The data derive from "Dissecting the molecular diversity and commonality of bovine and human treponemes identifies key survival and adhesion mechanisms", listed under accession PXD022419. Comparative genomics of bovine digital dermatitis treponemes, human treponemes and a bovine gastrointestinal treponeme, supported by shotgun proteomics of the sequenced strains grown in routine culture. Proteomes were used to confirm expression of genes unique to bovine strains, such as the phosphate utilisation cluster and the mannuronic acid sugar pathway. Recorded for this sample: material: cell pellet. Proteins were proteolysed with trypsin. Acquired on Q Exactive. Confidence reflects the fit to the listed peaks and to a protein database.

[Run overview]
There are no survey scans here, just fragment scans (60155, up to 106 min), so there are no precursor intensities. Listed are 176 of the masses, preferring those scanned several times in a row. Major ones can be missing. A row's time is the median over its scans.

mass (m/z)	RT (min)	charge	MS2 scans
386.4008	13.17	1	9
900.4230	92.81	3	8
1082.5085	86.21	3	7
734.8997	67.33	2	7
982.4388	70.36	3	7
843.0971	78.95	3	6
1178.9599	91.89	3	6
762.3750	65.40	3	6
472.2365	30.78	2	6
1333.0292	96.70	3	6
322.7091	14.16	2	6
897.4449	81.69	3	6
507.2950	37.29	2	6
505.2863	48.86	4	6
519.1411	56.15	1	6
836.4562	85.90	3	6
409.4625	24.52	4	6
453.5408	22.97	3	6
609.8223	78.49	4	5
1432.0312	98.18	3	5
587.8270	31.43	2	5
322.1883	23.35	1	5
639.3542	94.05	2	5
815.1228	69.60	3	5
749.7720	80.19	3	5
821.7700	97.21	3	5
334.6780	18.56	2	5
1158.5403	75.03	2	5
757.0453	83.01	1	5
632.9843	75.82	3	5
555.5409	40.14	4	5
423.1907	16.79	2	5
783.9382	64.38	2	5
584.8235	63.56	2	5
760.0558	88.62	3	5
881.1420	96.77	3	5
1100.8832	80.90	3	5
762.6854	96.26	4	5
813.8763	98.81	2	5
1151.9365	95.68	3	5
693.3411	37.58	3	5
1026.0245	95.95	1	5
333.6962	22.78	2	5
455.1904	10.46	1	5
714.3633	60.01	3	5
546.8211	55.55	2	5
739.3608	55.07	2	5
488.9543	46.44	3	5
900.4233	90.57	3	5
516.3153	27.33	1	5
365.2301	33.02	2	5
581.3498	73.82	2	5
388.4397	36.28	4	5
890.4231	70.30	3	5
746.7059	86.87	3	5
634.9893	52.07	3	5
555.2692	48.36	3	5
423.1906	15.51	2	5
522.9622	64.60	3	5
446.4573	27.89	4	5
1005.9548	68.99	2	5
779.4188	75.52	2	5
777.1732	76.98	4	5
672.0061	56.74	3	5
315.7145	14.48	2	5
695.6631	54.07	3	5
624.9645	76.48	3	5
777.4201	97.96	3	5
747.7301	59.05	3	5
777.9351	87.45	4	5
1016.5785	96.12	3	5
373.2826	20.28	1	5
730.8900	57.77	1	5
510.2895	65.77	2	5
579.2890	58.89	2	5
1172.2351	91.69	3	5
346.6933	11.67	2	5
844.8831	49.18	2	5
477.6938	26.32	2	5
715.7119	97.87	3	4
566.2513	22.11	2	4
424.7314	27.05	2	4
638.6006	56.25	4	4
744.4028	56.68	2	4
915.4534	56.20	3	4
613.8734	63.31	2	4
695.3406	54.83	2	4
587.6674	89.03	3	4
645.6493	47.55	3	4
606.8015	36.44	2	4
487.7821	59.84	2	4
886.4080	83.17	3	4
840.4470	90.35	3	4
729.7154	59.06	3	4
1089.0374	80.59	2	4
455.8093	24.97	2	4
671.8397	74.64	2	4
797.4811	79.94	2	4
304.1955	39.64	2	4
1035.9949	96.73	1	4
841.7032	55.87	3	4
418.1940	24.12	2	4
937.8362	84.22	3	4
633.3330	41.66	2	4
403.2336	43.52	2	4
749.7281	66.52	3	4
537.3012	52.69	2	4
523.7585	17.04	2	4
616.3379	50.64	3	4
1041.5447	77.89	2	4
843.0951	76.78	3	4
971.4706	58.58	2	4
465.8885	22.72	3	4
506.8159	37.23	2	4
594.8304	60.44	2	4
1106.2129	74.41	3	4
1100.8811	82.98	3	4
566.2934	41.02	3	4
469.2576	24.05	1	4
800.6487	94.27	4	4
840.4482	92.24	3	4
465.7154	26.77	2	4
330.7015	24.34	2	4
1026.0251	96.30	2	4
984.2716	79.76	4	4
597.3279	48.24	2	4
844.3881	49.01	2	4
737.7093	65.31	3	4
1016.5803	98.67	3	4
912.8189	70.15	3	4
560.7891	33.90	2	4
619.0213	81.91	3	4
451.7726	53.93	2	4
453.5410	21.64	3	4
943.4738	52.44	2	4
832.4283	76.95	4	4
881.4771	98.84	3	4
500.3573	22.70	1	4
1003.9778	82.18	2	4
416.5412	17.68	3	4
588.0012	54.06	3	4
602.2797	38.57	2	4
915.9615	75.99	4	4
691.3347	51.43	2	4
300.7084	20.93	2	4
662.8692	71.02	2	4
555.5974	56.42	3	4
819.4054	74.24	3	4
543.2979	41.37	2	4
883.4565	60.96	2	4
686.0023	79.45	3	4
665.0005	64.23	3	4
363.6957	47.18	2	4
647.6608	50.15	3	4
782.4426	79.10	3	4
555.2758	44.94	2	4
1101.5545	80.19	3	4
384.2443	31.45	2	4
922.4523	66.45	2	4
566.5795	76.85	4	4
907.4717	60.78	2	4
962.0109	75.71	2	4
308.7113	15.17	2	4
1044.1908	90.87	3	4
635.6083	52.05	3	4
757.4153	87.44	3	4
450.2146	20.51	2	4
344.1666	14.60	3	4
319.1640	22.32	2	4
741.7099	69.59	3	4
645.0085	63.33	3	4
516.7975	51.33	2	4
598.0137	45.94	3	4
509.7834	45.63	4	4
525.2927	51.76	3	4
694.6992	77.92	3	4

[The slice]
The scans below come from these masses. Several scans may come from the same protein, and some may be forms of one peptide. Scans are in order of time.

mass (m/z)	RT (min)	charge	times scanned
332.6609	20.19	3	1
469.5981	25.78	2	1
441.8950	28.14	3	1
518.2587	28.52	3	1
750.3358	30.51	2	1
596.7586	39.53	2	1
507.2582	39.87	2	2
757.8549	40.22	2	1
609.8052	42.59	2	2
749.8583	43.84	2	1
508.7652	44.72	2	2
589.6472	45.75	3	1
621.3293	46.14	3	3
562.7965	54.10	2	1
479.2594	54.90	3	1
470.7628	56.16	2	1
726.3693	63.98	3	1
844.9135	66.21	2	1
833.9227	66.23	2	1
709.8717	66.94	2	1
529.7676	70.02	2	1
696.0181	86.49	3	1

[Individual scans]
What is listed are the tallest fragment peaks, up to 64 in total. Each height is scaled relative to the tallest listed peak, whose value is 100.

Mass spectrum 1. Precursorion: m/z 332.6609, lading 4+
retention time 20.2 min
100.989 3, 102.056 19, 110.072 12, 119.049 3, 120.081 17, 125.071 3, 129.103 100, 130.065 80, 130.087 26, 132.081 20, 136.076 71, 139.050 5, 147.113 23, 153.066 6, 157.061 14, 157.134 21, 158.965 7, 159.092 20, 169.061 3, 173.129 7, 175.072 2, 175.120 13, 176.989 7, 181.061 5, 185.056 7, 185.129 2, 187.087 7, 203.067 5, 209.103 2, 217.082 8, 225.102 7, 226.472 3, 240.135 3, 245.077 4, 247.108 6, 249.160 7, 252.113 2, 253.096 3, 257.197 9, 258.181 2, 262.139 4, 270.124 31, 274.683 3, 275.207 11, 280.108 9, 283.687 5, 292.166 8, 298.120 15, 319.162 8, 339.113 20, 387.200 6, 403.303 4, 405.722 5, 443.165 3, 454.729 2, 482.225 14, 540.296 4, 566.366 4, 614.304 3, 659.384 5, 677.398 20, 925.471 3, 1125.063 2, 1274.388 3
Peaks accounted for:
147.113 y1
275.207 y2
403.303 y3
566.366 y4
283.687 y4²⁺
405.722 y6²⁺
925.471 y7
129.103 y1-H2O
130.087 y1-NH3
257.197 y2-H2O
258.181 y2-NH3
677.398 y5-H2O
298.120 b2-H2O
102.056 a1
136.076 imm. Y
159.092 imm. W
Top hit: EWSDDEYKKK
Probability: 99%
Alternative assignments: none in contention

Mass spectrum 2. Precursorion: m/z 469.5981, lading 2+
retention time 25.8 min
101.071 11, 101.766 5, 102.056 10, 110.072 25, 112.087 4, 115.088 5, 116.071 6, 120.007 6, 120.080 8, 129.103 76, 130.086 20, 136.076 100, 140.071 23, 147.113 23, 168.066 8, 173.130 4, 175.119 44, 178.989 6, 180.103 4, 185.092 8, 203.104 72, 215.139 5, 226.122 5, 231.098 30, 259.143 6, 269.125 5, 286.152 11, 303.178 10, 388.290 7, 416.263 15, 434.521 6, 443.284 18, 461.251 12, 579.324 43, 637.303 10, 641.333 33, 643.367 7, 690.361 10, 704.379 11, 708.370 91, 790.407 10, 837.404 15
Peaks accounted for: nothing assigned
Top hit: not identified

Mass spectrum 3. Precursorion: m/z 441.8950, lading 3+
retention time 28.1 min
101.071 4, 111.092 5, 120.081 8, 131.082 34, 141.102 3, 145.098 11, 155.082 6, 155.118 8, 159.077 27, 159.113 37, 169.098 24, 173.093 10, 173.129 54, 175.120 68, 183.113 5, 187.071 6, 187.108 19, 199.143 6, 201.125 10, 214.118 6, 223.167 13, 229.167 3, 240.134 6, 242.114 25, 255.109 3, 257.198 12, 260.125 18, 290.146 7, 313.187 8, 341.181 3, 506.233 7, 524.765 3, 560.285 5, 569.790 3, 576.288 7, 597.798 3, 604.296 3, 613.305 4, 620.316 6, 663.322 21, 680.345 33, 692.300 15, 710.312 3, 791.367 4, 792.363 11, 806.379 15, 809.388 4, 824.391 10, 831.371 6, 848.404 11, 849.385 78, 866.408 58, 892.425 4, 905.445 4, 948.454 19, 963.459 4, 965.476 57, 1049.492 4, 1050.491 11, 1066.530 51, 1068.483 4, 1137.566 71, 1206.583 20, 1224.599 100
Peaks accounted for:
175.120 y1
290.146 y2
680.345 y5
809.388 y6
866.408 y7
965.476 y8
1066.530 y9
1137.566 y10
1224.599 y11
187.108 b2
576.288 y4-NH3
663.322 y5-NH3
792.363 y6-NH3
848.404 y7-H2O
849.385 y7-NH3
948.454 y8-NH3
1049.492 y9-NH3
524.765 y9-H2O²⁺
560.285 y10-H2O²⁺
1206.583 y11-H2O
604.296 y11-NH3²⁺
169.098 b2-H2O
240.134 b3-H2O
341.181 b4-H2O
159.113 a2
131.082 internal-SA-CO
145.098 internal-AT-CO
155.082 internal-AT-H2O
159.077 internal-SA
173.093 internal-AT
173.129 internal-TV-CO
183.113 internal-TV-H2O
187.071 internal-GE
201.125 internal-TV
242.114 internal-SAT-H2O
260.125 internal-SAT
506.233 internal-SFRD
120.081 imm. F
Top hit: VSATVGESFRDR
Probability: 99%
Alternative assignments: none in contention

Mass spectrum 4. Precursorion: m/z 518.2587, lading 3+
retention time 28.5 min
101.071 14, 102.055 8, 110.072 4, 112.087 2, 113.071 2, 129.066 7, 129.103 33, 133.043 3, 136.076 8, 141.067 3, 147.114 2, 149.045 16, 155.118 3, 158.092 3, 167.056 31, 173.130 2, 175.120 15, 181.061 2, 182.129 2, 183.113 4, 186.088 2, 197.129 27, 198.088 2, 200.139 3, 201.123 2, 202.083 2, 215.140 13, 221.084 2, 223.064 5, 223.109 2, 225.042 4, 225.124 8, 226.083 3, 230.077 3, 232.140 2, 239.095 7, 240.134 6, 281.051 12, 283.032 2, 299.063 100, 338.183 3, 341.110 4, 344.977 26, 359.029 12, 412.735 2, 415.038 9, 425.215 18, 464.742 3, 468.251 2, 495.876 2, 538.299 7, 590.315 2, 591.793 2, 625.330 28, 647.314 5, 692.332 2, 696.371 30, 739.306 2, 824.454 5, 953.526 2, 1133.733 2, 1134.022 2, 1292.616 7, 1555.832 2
Peaks accounted for:
175.120 y1
338.183 y2
425.215 y3
538.299 y4
625.330 y5
696.371 y6
412.735 y7²⁺
591.793 y10²⁺
158.092 y1-NH3
468.251 y8-H2O²⁺
1292.616 y11-H2O
647.314 y11-NH3²⁺
225.124 b2-H2O
102.055 a1
215.140 a2
101.071 imm. Q
112.087 imm. R-NH3
136.076 imm. Y
Top hit: ELQNDEKASISYR
Probability: 99%
Alternative assignments: none in contention

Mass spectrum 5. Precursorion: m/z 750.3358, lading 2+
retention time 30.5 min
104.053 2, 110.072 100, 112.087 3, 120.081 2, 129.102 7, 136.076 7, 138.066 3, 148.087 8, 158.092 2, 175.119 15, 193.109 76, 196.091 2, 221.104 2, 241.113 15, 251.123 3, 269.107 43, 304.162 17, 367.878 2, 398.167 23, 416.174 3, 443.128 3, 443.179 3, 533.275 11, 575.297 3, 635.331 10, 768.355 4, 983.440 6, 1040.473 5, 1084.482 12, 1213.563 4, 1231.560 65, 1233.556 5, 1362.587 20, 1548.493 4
Peaks accounted for:
175.119 y1
304.162 y2
768.355 y6
983.440 y8
1084.482 y9
1231.560 y10
1362.587 y11
269.107 b2
416.174 b3
158.092 y1-NH3
1213.563 y10-H2O
398.167 b3-H2O
241.113 a2
104.053 imm. M
110.072 imm. H
112.087 imm. R-NH3
120.081 imm. F
136.076 imm. Y
Top hit: HMFTNTATYEER
Probability: 99%
Alternative assignments: none in contention

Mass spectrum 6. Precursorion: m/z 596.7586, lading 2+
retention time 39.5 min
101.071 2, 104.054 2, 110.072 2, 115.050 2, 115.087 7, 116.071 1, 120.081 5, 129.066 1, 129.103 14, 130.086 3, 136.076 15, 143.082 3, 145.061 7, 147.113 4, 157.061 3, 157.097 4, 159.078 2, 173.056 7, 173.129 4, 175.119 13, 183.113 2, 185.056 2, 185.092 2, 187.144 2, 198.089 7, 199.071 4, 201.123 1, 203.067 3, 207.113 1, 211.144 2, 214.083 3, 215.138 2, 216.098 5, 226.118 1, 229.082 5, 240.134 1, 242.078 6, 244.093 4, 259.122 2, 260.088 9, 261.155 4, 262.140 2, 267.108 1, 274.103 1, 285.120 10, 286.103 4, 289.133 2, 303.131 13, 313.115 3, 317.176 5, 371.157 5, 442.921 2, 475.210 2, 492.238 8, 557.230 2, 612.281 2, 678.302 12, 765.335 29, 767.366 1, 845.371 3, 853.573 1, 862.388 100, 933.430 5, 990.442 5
Peaks accounted for:
175.119 y1
492.238 y3
678.302 y5
765.335 y6
862.388 y7
933.430 y8
990.442 y9
203.067 b2
260.088 b3
289.133 y2-NH3
475.210 y3-NH3
185.056 b2-H2O
242.078 b3-H2O
313.115 b4-H2O
101.071 internal-GA-CO
129.066 internal-GA
145.061 internal-SG
157.097 internal-PS-CO
173.056 internal-N[Deamidated]G
185.092 internal-PS
226.118 internal-GAP
244.093 internal-N[Deamidated]GA
274.103 internal-SGE
371.157 internal-PSGE
104.054 imm. M
Top hit: SN[Deamidated]GAPSGEWMR
Probability: 98%
Alternative assignments: none in contention

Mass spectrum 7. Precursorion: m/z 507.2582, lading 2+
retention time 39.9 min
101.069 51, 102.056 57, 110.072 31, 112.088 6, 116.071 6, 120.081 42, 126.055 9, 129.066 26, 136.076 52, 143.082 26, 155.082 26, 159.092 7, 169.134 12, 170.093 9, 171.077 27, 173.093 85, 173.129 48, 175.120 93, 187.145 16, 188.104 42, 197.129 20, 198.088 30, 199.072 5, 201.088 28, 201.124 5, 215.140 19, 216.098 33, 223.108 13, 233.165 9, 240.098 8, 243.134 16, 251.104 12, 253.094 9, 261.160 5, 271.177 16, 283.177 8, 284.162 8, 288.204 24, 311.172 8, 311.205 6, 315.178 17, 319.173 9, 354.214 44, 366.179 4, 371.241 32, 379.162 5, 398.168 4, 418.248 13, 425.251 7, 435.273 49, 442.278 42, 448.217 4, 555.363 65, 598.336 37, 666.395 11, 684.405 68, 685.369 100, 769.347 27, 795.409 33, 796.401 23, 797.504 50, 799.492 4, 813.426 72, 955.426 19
Peaks accounted for:
175.120 y1
288.204 y2
435.273 y3
598.336 y4
685.369 y5
813.426 y6
201.088 b2
271.177 y2-NH3
418.248 y3-NH3
796.401 y6-NH3
398.168 b4-H2O
173.093 a2
379.162 internal-QSY
102.056 imm. E
112.088 imm. R-NH3
120.081 imm. F
136.076 imm. Y
Top hit: AEQSYFLR
Probability: 99%
Alternative assignments: none in contention
Probable second peptide in the scan: NTLELAPVR/2 at m/z 506.80, with b2 216.098, y3 371.241, y4 442.278, y5 555.363, y6 684.405

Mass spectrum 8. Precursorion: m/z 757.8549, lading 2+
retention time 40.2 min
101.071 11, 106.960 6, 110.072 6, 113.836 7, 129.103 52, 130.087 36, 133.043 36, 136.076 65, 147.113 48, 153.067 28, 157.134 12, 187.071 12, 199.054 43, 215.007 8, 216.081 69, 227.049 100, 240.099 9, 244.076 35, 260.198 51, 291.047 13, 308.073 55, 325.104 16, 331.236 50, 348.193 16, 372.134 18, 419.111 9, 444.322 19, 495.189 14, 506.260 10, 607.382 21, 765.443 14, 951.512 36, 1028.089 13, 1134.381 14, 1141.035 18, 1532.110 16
Peaks accounted for:
147.113 y1
260.198 y2
331.236 y3
444.322 y4
607.382 y5
765.443 y7
951.512 y9
308.073 b2
129.103 y1-H2O
130.087 y1-NH3
244.076 b2-CH4SO
372.134 b3-CH4SO
419.111 b3-NH3
133.043 a1
187.071 internal-GE
348.193 internal-AYL
101.071 imm. Q
136.076 imm. Y
Top hit: C[Carbamidomethyl]M[Oxidation]QQGESAYLALK
Probability: 99%
Alternative assignments: none in contention

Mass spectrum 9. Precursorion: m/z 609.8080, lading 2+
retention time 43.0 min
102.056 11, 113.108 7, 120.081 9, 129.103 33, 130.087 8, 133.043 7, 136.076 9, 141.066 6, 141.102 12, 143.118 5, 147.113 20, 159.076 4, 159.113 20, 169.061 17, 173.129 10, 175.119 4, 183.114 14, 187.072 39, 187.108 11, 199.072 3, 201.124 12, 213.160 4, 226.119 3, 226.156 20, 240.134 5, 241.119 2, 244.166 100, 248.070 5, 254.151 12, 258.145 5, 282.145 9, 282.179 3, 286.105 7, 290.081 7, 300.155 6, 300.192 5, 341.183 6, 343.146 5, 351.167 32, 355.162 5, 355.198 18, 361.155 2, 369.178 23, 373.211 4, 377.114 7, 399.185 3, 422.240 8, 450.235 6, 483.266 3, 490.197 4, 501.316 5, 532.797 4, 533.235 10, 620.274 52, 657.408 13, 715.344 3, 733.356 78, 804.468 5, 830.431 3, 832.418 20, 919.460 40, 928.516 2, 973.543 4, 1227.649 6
Peaks accounted for:
147.113 y1
244.166 y2
373.211 y3
533.235 y4
620.274 y5
733.356 y6
832.418 y7
919.460 y8
187.072 b2
300.155 b3
129.103 y1-H2O
130.087 y1-NH3
226.156 y2-H2O
355.198 y3-H2O
715.344 y6-H2O
169.061 b2-H2O
282.145 b3-H2O
369.178 b4-H2O
102.056 a1
159.076 a2
159.113 internal-SV-CO
173.129 internal-LS-CO
183.114 internal-LS-H2O
187.108 internal-SV
201.124 internal-LS
213.160 internal-VL
240.134 internal-GLS-H2O
248.070 internal-SC[Carbamidomethyl]
258.145 internal-GLS
290.081 internal-C[Carbamidomethyl]E
300.192 internal-LSV
343.146 internal-LSC[Carbamidomethyl]-H2O
361.155 internal-LSC[Carbamidomethyl]
377.114 internal-SC[Carbamidomethyl]E
490.197 internal-LSC[Carbamidomethyl]E
133.043 imm. C(cam)
Top hit: EGLSVLSC[Carbamidomethyl]EPK
Probability: 99%
Alternative assignments: none in contention

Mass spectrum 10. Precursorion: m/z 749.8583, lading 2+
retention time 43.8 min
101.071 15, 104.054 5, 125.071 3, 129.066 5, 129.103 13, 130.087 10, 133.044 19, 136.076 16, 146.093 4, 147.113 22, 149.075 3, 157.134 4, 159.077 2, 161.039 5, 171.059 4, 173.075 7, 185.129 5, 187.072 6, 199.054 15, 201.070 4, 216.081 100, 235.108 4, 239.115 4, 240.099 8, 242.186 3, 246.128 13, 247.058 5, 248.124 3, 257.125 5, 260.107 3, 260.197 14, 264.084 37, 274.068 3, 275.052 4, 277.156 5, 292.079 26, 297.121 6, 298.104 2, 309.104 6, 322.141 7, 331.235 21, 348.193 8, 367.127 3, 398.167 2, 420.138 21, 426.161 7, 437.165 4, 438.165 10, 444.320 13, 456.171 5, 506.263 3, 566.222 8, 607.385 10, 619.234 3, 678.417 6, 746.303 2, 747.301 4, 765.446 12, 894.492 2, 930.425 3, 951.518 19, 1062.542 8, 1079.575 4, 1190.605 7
Relative to scan 8, this peptide measures about 15.99 Da lighter. Recurring here: scan 8's y1, y2, y3, y4, y5, y7 and y9. Moved by the same mass: that scan's b2 to 292.079.
Peaks accounted for:
147.113 y1
260.197 y2
331.235 y3
444.320 y4
607.385 y5
678.417 y6
765.446 y7
894.492 y8
951.518 y9
1079.575 y10
292.079 b2
420.138 b3
129.103 y1-H2O
130.087 y1-NH3
242.186 y2-H2O
1062.542 y10-NH3
1190.605 y11-NH3
274.068 b2-H2O
133.044 a1
264.084 a2
157.134 internal-LA-CO
159.077 internal-SA
185.129 internal-LA
187.072 internal-GE
235.108 internal-AY
257.125 internal-QQ
260.107 internal-MQ
277.156 internal-YL
322.141 internal-SAY
348.193 internal-AYL
101.071 imm. Q
104.054 imm. M
136.076 imm. Y
Top hit: C[Carbamidomethyl]MQQGESAYLALK
Probability: 99%
Alternative assignments: none in contention

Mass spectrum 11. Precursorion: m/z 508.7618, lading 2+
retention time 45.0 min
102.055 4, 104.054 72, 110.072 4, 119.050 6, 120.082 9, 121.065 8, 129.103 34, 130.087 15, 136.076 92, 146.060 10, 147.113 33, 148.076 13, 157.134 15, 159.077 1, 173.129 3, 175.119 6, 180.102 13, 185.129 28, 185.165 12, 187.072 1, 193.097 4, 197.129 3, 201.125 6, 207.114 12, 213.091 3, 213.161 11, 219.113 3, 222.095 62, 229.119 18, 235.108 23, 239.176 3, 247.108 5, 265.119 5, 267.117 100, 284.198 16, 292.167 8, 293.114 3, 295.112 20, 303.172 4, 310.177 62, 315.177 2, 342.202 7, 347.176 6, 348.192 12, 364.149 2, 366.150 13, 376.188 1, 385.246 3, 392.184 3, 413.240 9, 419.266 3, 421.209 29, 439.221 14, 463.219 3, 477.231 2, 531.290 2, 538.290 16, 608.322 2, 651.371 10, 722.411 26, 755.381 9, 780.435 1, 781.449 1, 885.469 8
Peaks accounted for:
147.113 y1
310.177 y2
439.221 y3
538.290 y4
651.371 y5
722.411 y6
885.469 y7
295.112 b2
366.150 b3
129.103 y1-H2O
130.087 y1-NH3
292.167 y2-H2O
421.209 y3-H2O
267.117 a2
157.134 internal-AL-CO
185.129 internal-AL
185.165 internal-LV-CO
201.125 internal-VE-CO
207.114 internal-YA-CO
213.161 internal-LV
229.119 internal-VE
235.108 internal-YA
265.119 internal-EY-CO
284.198 internal-ALV
293.114 internal-EY
342.202 internal-LVE
348.192 internal-YAL
392.184 internal-VEY
413.240 internal-ALVE
102.055 imm. E
104.054 imm. M
136.076 imm. Y
Top hit: MYALVEYK
Probability: 99%
Alternative assignments: none in contention

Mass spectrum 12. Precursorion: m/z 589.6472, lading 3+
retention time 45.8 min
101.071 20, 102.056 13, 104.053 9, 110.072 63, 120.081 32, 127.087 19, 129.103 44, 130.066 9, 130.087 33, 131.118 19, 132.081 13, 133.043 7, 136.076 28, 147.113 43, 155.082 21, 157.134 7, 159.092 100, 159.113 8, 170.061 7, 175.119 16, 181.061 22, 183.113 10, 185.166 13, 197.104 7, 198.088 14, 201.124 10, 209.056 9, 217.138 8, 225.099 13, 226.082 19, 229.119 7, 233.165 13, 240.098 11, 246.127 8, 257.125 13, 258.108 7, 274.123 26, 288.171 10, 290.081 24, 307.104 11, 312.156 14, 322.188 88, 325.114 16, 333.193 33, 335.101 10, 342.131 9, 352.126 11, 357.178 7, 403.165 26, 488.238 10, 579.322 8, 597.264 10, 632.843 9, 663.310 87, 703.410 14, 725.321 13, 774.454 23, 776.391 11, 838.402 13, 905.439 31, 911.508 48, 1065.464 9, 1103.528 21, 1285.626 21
Peaks accounted for:
147.113 y1
333.193 y2
703.410 y6
774.454 y7
911.508 y8
129.103 y1-H2O
130.087 y1-NH3
632.843 y11-NH3²⁺
225.099 b2-H2O
226.082 b2-NH3
597.264 b6-H2O
725.321 b7-H2O
838.402 b8-H2O
488.238 b9-H2O²⁺
1103.528 b11-H2O
101.071 a1
357.178 internal-VEQ
102.056 imm. E
110.072 imm. H
159.092 imm. W
Top hit: QNGSVEQIHAGVTLWK
Probability: 90%
Alternative assignments: none in contention
Probable second peptide in the scan: IC[Carbamidomethyl]EIPEDFR/2 at m/z 589.78, with y1 175.119, b2 274.123, y2 322.188, b3 403.165, y5 663.310, y6 776.391, y7 905.439, y8 1065.464

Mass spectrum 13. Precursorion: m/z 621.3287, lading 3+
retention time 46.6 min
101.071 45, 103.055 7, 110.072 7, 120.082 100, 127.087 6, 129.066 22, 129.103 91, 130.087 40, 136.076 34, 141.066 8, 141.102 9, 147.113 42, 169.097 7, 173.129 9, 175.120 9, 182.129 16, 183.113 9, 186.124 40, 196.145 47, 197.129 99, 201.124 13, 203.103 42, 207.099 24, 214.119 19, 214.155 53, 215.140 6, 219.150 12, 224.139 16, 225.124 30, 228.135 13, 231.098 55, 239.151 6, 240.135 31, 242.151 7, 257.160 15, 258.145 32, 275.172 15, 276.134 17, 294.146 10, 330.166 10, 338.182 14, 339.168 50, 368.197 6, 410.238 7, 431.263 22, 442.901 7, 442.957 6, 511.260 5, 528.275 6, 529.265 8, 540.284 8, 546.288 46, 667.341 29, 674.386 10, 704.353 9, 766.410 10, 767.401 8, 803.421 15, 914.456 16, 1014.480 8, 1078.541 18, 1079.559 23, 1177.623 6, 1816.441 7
Peaks accounted for: nothing assigned
Top hit: unknown

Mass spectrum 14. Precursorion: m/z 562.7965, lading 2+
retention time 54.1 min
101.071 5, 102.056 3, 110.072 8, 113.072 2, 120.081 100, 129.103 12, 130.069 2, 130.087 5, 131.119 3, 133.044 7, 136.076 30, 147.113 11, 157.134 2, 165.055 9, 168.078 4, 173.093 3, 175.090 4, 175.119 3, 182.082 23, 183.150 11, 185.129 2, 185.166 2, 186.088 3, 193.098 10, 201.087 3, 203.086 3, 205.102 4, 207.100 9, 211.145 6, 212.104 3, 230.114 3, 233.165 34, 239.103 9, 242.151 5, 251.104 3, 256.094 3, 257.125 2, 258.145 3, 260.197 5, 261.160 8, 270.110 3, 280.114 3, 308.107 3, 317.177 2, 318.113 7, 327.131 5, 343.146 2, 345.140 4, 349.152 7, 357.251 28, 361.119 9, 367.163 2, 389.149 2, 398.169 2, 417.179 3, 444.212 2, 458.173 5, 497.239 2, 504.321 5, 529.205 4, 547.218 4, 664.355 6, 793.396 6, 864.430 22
Peaks accounted for:
147.113 y1
260.197 y2
357.251 y3
504.321 y4
664.355 y5
793.396 y6
864.430 y7
261.160 b2
129.103 y1-H2O
130.087 y1-NH3
233.165 a2
157.134 internal-LA-CO
173.093 internal-AE-CO
183.150 internal-PI-CO
185.129 internal-LA
201.087 internal-AE
211.145 internal-PI
280.114 internal-C[Carbamidomethyl]F-CO
308.107 internal-C[Carbamidomethyl]F
361.119 internal-AEC[Carbamidomethyl]
102.056 imm. E
120.081 imm. F
133.044 imm. C(cam)
Top hit: FLAEC[Carbamidomethyl]FPIK
Probability: 99%
Alternative assignments: none in contention

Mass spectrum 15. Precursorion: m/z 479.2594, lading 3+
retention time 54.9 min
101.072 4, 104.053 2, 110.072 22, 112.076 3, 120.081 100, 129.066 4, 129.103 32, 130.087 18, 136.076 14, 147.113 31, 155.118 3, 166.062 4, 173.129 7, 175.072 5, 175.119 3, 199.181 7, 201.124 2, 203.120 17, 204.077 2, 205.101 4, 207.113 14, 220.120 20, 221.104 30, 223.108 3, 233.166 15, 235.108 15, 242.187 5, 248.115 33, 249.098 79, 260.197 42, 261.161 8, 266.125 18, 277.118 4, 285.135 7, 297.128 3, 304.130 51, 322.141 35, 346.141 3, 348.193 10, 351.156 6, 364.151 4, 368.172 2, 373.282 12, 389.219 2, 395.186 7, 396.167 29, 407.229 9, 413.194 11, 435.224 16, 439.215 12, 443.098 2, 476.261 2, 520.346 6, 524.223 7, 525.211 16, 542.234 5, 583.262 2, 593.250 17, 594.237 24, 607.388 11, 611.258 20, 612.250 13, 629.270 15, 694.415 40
Peaks accounted for:
147.113 y1
260.197 y2
373.282 y3
520.346 y4
607.388 y5
694.415 y6
266.125 b2
413.194 b3
542.234 b4
629.270 b5
129.103 y1-H2O
130.087 y1-NH3
242.187 y2-H2O
248.115 b2-H2O
249.098 b2-NH3
395.186 b3-H2O
396.167 b3-NH3
524.223 b4-H2O
525.211 b4-NH3
611.258 b5-H2O
101.072 a1
173.129 internal-SI-CO
175.072 internal-SS
201.124 internal-SI
207.113 internal-SF-CO
233.166 internal-FI-CO
235.108 internal-SF
261.161 internal-FI
277.118 internal-FE
285.135 internal-HF
304.130 internal-SSF-H2O
322.141 internal-SSF
346.141 internal-FES-H2O
348.193 internal-SFI
364.151 internal-FES
435.224 internal-ISSF
110.072 imm. H
120.081 imm. F
Top hit: QHFESISSFILK
Probability: 99%
Alternative assignments: none in contention

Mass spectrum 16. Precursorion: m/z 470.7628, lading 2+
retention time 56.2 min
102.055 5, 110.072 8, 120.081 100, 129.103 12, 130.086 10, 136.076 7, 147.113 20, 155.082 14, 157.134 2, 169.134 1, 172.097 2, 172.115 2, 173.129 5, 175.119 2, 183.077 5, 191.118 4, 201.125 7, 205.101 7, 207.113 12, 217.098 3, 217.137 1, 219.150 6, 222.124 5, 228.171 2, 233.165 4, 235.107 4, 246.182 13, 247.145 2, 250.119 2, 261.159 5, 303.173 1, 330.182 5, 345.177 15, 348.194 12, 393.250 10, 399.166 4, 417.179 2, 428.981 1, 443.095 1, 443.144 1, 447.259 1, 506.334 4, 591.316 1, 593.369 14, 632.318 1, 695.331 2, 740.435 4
Peaks accounted for:
147.113 y1
246.182 y2
393.250 y3
506.334 y4
593.369 y5
740.435 y6
129.103 y1-H2O
130.086 y1-NH3
228.171 y2-H2O
183.077 b2-H2O
417.179 b4-H2O
102.055 a1
173.129 internal-SL-CO
201.125 internal-SL
207.113 internal-FS-CO
217.098 internal-FS-H2O
219.150 internal-FV-CO
233.165 internal-LF-CO
235.107 internal-FS
247.145 internal-FV
261.159 internal-LF
330.182 internal-FSL-H2O
348.194 internal-FSL
447.259 internal-SLFV
120.081 imm. F
Top hit: EAFSLFVK
Probability: 99%
Alternative assignments: none in contention

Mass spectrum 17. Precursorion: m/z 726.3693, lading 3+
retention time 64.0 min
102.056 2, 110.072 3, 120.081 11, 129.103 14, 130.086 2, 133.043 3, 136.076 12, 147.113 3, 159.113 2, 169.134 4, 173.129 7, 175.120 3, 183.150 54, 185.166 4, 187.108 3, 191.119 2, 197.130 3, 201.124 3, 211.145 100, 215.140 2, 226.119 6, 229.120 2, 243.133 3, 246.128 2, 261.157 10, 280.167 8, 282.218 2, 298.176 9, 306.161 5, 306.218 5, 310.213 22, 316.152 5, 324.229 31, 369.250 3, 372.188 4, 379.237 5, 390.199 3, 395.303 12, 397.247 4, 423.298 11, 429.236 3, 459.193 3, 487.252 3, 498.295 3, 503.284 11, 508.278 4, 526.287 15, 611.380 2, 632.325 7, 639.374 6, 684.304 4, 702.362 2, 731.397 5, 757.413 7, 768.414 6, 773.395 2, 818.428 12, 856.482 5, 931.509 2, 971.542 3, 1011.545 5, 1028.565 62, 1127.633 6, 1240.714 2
Peaks accounted for:
175.120 y1
306.161 y2
702.362 y6
773.395 y7
971.542 y9
191.119 a2
102.056 imm. E
120.081 imm. F
133.043 imm. C(cam)
Top hit: FAC[Carbamidomethyl]LWVEDGKVVAPIADMR
Probability: 90%
Alternative assignments: none in contention
Probable second peptide in the scan: LPLVPLSVELENK/2 at m/z 725.93, with y1 147.113, b2 211.145, y2 261.157, b3 324.229, y3 390.199, b4 423.298, y4 503.284, y5 632.325, y6 731.397, y7 818.428, y8 931.509, y9 1028.565, y10 1127.633, y11 1240.714

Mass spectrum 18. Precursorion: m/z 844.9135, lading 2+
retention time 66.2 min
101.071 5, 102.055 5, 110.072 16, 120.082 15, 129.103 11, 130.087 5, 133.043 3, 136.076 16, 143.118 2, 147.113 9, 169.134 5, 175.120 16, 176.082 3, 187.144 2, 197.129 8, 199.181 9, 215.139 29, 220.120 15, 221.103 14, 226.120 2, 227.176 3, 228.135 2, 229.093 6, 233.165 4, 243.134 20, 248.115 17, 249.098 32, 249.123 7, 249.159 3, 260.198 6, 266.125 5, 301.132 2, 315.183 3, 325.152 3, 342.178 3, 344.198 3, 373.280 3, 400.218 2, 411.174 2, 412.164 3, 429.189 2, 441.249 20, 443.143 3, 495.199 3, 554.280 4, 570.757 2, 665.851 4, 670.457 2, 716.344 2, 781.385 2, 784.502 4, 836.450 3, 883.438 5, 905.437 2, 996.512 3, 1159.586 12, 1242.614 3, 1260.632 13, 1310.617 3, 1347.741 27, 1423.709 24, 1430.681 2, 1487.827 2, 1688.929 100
Peaks accounted for:
554.280 y5
883.438 y8
1159.586 y10
1260.632 y11
1423.709 y12
266.125 b2
429.189 b3
1242.614 y11-H2O
248.115 b2-H2O
249.098 b2-NH3
411.174 b3-H2O
412.164 b3-NH3
101.071 a1
110.072 imm. H
136.076 imm. Y
Top hit: QHYTYLTIDTIEGI, carrying a sodium ion in place of a proton (+21.982 Da) at an undetermined site
Probability: 40%
Alternative assignments: none in contention

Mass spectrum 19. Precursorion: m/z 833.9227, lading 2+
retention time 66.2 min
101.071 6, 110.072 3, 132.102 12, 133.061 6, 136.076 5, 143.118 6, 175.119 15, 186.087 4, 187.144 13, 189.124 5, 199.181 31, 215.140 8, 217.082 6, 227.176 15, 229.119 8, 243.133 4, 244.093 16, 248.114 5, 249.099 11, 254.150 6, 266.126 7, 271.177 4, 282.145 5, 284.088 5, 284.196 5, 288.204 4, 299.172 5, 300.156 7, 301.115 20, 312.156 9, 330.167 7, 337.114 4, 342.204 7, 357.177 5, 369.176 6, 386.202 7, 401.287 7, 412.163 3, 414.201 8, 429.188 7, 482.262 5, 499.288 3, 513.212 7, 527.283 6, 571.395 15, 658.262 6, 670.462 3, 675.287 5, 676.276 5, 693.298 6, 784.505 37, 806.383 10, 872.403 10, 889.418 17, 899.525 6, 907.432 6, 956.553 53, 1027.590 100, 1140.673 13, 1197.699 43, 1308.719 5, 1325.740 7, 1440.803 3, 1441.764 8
Peaks accounted for:
132.102 y1
189.124 y2
266.126 b2
429.188 b3
693.298 b5
806.383 b6
907.432 b7
300.156 y3-H2O
248.114 b2-H2O
249.099 b2-NH3
412.163 b3-NH3
513.212 b4-NH3
675.287 b5-H2O
676.276 b5-NH3
889.418 b7-H2O
101.071 a1
110.072 imm. H
136.076 imm. Y
Top hit: QHYTYLTIDTIEGI
Probability: 99%
Alternative assignments: none in contention
Probable second peptide in the scan: LLDQGIAGDNVGLLLR/2 at m/z 833.98, with y1 175.119, b2 227.176, y2 288.204, b3 342.204, y3 401.287, b5 527.283, y5 571.395, y6 670.462, y7 784.505, y9 956.553, y10 1027.590, y11 1140.673, y12 1197.699

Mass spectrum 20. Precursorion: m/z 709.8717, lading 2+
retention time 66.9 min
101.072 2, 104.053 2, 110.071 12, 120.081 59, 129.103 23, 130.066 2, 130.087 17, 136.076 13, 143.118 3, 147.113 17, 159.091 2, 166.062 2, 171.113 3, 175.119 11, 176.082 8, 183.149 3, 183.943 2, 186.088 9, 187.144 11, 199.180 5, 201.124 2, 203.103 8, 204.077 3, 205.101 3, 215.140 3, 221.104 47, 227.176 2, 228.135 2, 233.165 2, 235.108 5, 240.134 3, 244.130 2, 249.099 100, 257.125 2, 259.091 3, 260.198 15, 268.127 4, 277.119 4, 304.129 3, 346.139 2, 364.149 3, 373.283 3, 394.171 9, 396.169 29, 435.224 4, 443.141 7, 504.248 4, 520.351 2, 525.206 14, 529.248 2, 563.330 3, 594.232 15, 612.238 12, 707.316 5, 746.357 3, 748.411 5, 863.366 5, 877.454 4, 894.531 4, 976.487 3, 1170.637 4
Against scan 15, this peptide measures about 17.03 Da lighter. Recurring here: that scan's y1, y2, y3 and y4. Shifted by that mass: scan 15's b2 to 249.099, b3 to 396.169, b4 to 525.206, b5 to 612.238.
Peaks accounted for:
147.113 y1
260.198 y2
373.283 y3
520.351 y4
894.531 y8
1170.637 y10
249.099 b2
396.169 b3
525.206 b4
612.238 b5
129.103 y1-H2O
130.087 y1-NH3
594.232 b5-H2O
707.316 b6-H2O
221.104 a2
199.180 internal-IL-CO
201.124 internal-SI
227.176 internal-IL
235.108 internal-SF
277.119 internal-FE
346.139 internal-FES-H2O
364.149 internal-FES
435.224 internal-ISSF
101.072 imm. Q
110.071 imm. H
120.081 imm. F
Top hit: [Gln->pyro-Glu]-QHFESISSFILK
Probability: 99%
Alternative assignments: none in contention

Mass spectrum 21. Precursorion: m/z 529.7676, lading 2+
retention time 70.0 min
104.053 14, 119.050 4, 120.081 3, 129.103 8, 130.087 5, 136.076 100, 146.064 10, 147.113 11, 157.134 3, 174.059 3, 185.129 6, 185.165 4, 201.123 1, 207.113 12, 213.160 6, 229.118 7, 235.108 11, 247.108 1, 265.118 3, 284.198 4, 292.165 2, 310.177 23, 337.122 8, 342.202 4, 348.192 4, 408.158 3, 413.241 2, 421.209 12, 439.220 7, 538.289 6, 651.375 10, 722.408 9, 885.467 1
Against scan 11, this peptide measures about 42.01 Da heavier. Shared peaks include that scan's y1, y2, y3, y4, y5, y6 and y7. Moved by the same mass: that scan's b2 to 337.122, b3 to 408.158.
Peaks accounted for:
147.113 y1
310.177 y2
439.220 y3
538.289 y4
651.375 y5
722.408 y6
885.467 y7
174.059 b1
337.122 b2
408.158 b3
129.103 y1-H2O
130.087 y1-NH3
292.165 y2-H2O
421.209 y3-H2O
146.064 a1
157.134 internal-AL-CO
185.129 internal-AL
185.165 internal-LV-CO
201.123 internal-VE-CO
207.113 internal-YA-CO
213.160 internal-LV
229.118 internal-VE
235.108 internal-YA
284.198 internal-ALV
342.202 internal-LVE
348.192 internal-YAL
413.241 internal-ALVE
104.053 imm. M
136.076 imm. Y
Top hit: [Acetyl]-MYALVEYK
Probability: 99%
Alternative assignments: none in contention

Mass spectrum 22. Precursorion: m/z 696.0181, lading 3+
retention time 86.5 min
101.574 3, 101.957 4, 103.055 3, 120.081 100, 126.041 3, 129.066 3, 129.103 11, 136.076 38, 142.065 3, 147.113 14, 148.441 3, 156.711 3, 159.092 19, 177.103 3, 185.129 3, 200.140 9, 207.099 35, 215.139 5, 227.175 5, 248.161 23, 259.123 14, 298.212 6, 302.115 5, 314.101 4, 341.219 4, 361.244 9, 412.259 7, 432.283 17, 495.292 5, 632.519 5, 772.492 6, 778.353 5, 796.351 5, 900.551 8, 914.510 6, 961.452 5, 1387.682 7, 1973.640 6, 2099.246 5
Peaks accounted for:
147.113 y1
248.161 y2
361.244 y3
432.283 y4
772.492 y7
900.551 y9
302.115 b2
129.103 y1-H2O
129.066 internal-GA
185.129 internal-LA
215.139 internal-IT
227.175 internal-LL
298.212 internal-LLA
341.219 internal-NLL
412.259 internal-ANLL
120.081 imm. F
136.076 imm. Y
159.092 imm. W
Top hit: WDESLYNMFGANLLAITK
Probability: 85%
Alternative assignments: none in contention

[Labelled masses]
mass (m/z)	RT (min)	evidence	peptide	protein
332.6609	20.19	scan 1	EWSDDEYKKK	Metalloprotease TldD/E C-terminal domain-containing protein (A0A0B7GWA9)
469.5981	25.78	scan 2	unlabelled	-
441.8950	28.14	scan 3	VSATVGESFRDR	rplU
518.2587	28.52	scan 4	ELQNDEKASISYR	Metalloprotease TldD/E C-terminal domain-containing protein (A0A0B7GWA9)
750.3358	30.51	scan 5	HMFTNTATYEER	Metalloprotease TldD/E C-terminal domain-containing protein (A0A0B7GWA9)
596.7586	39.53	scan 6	SN[Deamidated]GAPSGEWMR	Metalloprotease TldD/E C-terminal domain-containing protein (A0A0B7GWA9)
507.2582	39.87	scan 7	AEQSYFLR	Metalloprotease TldD/E C-terminal domain-containing protein (A0A0B7GWA9)
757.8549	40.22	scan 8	C[Carbamidomethyl]M[Oxidation]QQGESAYLALK	Metalloprotease TldD/E C-terminal domain-containing protein (A0A0B7GWA9)
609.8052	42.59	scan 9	EGLSVLSC[Carbamidomethyl]EPK	Metalloprotease TldD/E C-terminal domain-containing protein (A0A0B7GWA9)
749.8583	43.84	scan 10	C[Carbamidomethyl]MQQGESAYLALK	Metalloprotease TldD/E C-terminal domain-containing protein (A0A0B7GWA9)
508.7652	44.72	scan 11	MYALVEYK	rplU
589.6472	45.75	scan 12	QNGSVEQIHAGVTLWK	Metalloprotease TldD/E C-terminal domain-containing protein (A0A0B7GWA9)
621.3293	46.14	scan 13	unlabelled	-
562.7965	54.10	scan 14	FLAEC[Carbamidomethyl]FPIK	Putative YigZ family protein (A0A0B7GW02)
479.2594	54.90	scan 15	QHFESISSFILK	Metalloprotease TldD/E C-terminal domain-containing protein (A0A0B7GWA9)
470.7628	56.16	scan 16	EAFSLFVK	Putative YigZ family protein (A0A0B7GW02)
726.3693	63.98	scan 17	FAC[Carbamidomethyl]LWVEDGKVVAPIADMR	Metalloprotease TldD/E C-terminal domain-containing protein (A0A0B7GWA9)
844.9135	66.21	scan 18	QHYTYLTIDTIEGI, carrying a sodium ion in place of a proton (+21.982 Da) at an undetermined site (only a guess)	rplU, if the peptide is right
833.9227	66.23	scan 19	QHYTYLTIDTIEGI	rplU
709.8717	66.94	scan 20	[Gln->pyro-Glu]-QHFESISSFILK	Metalloprotease TldD/E C-terminal domain-containing protein (A0A0B7GWA9)
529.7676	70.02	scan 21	[Acetyl]-MYALVEYK	rplU
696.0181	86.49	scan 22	WDESLYNMFGANLLAITK	Metalloprotease TldD/E C-terminal domain-containing protein (A0A0B7GWA9)

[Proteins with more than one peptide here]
- Scans 1, 4, 5, 6, 7, 8, 9, 10, 12, 15, 17, 20 and 22: 11 peptides of Metalloprotease TldD/E C-terminal domain-containing protein (FUT82_12650, A0A0B7GWA9, Treponema phagedenis). These scans cover residues 7-39, 47-62, 190-199, 205-215, 247-259, 319-329, 375-411 and 414-425 of its 444 residues.
- Scans 3, 11, 19 and 21: 3 peptides of Large ribosomal subunit protein bL21 (rplU, A0A0B7GVC2, Treponema phagedenis). These scans cover residues 1-8, 59-70 and 91-104 of its 104 residues. Scan 18 may belong here too.
- Scans 14 and 16: 2 peptides of Putative YigZ family protein (TPHV1_50114, A0A0B7GW02, Treponema phagedenis). These scans cover residues 19-27 and 177-184 of its 196 residues.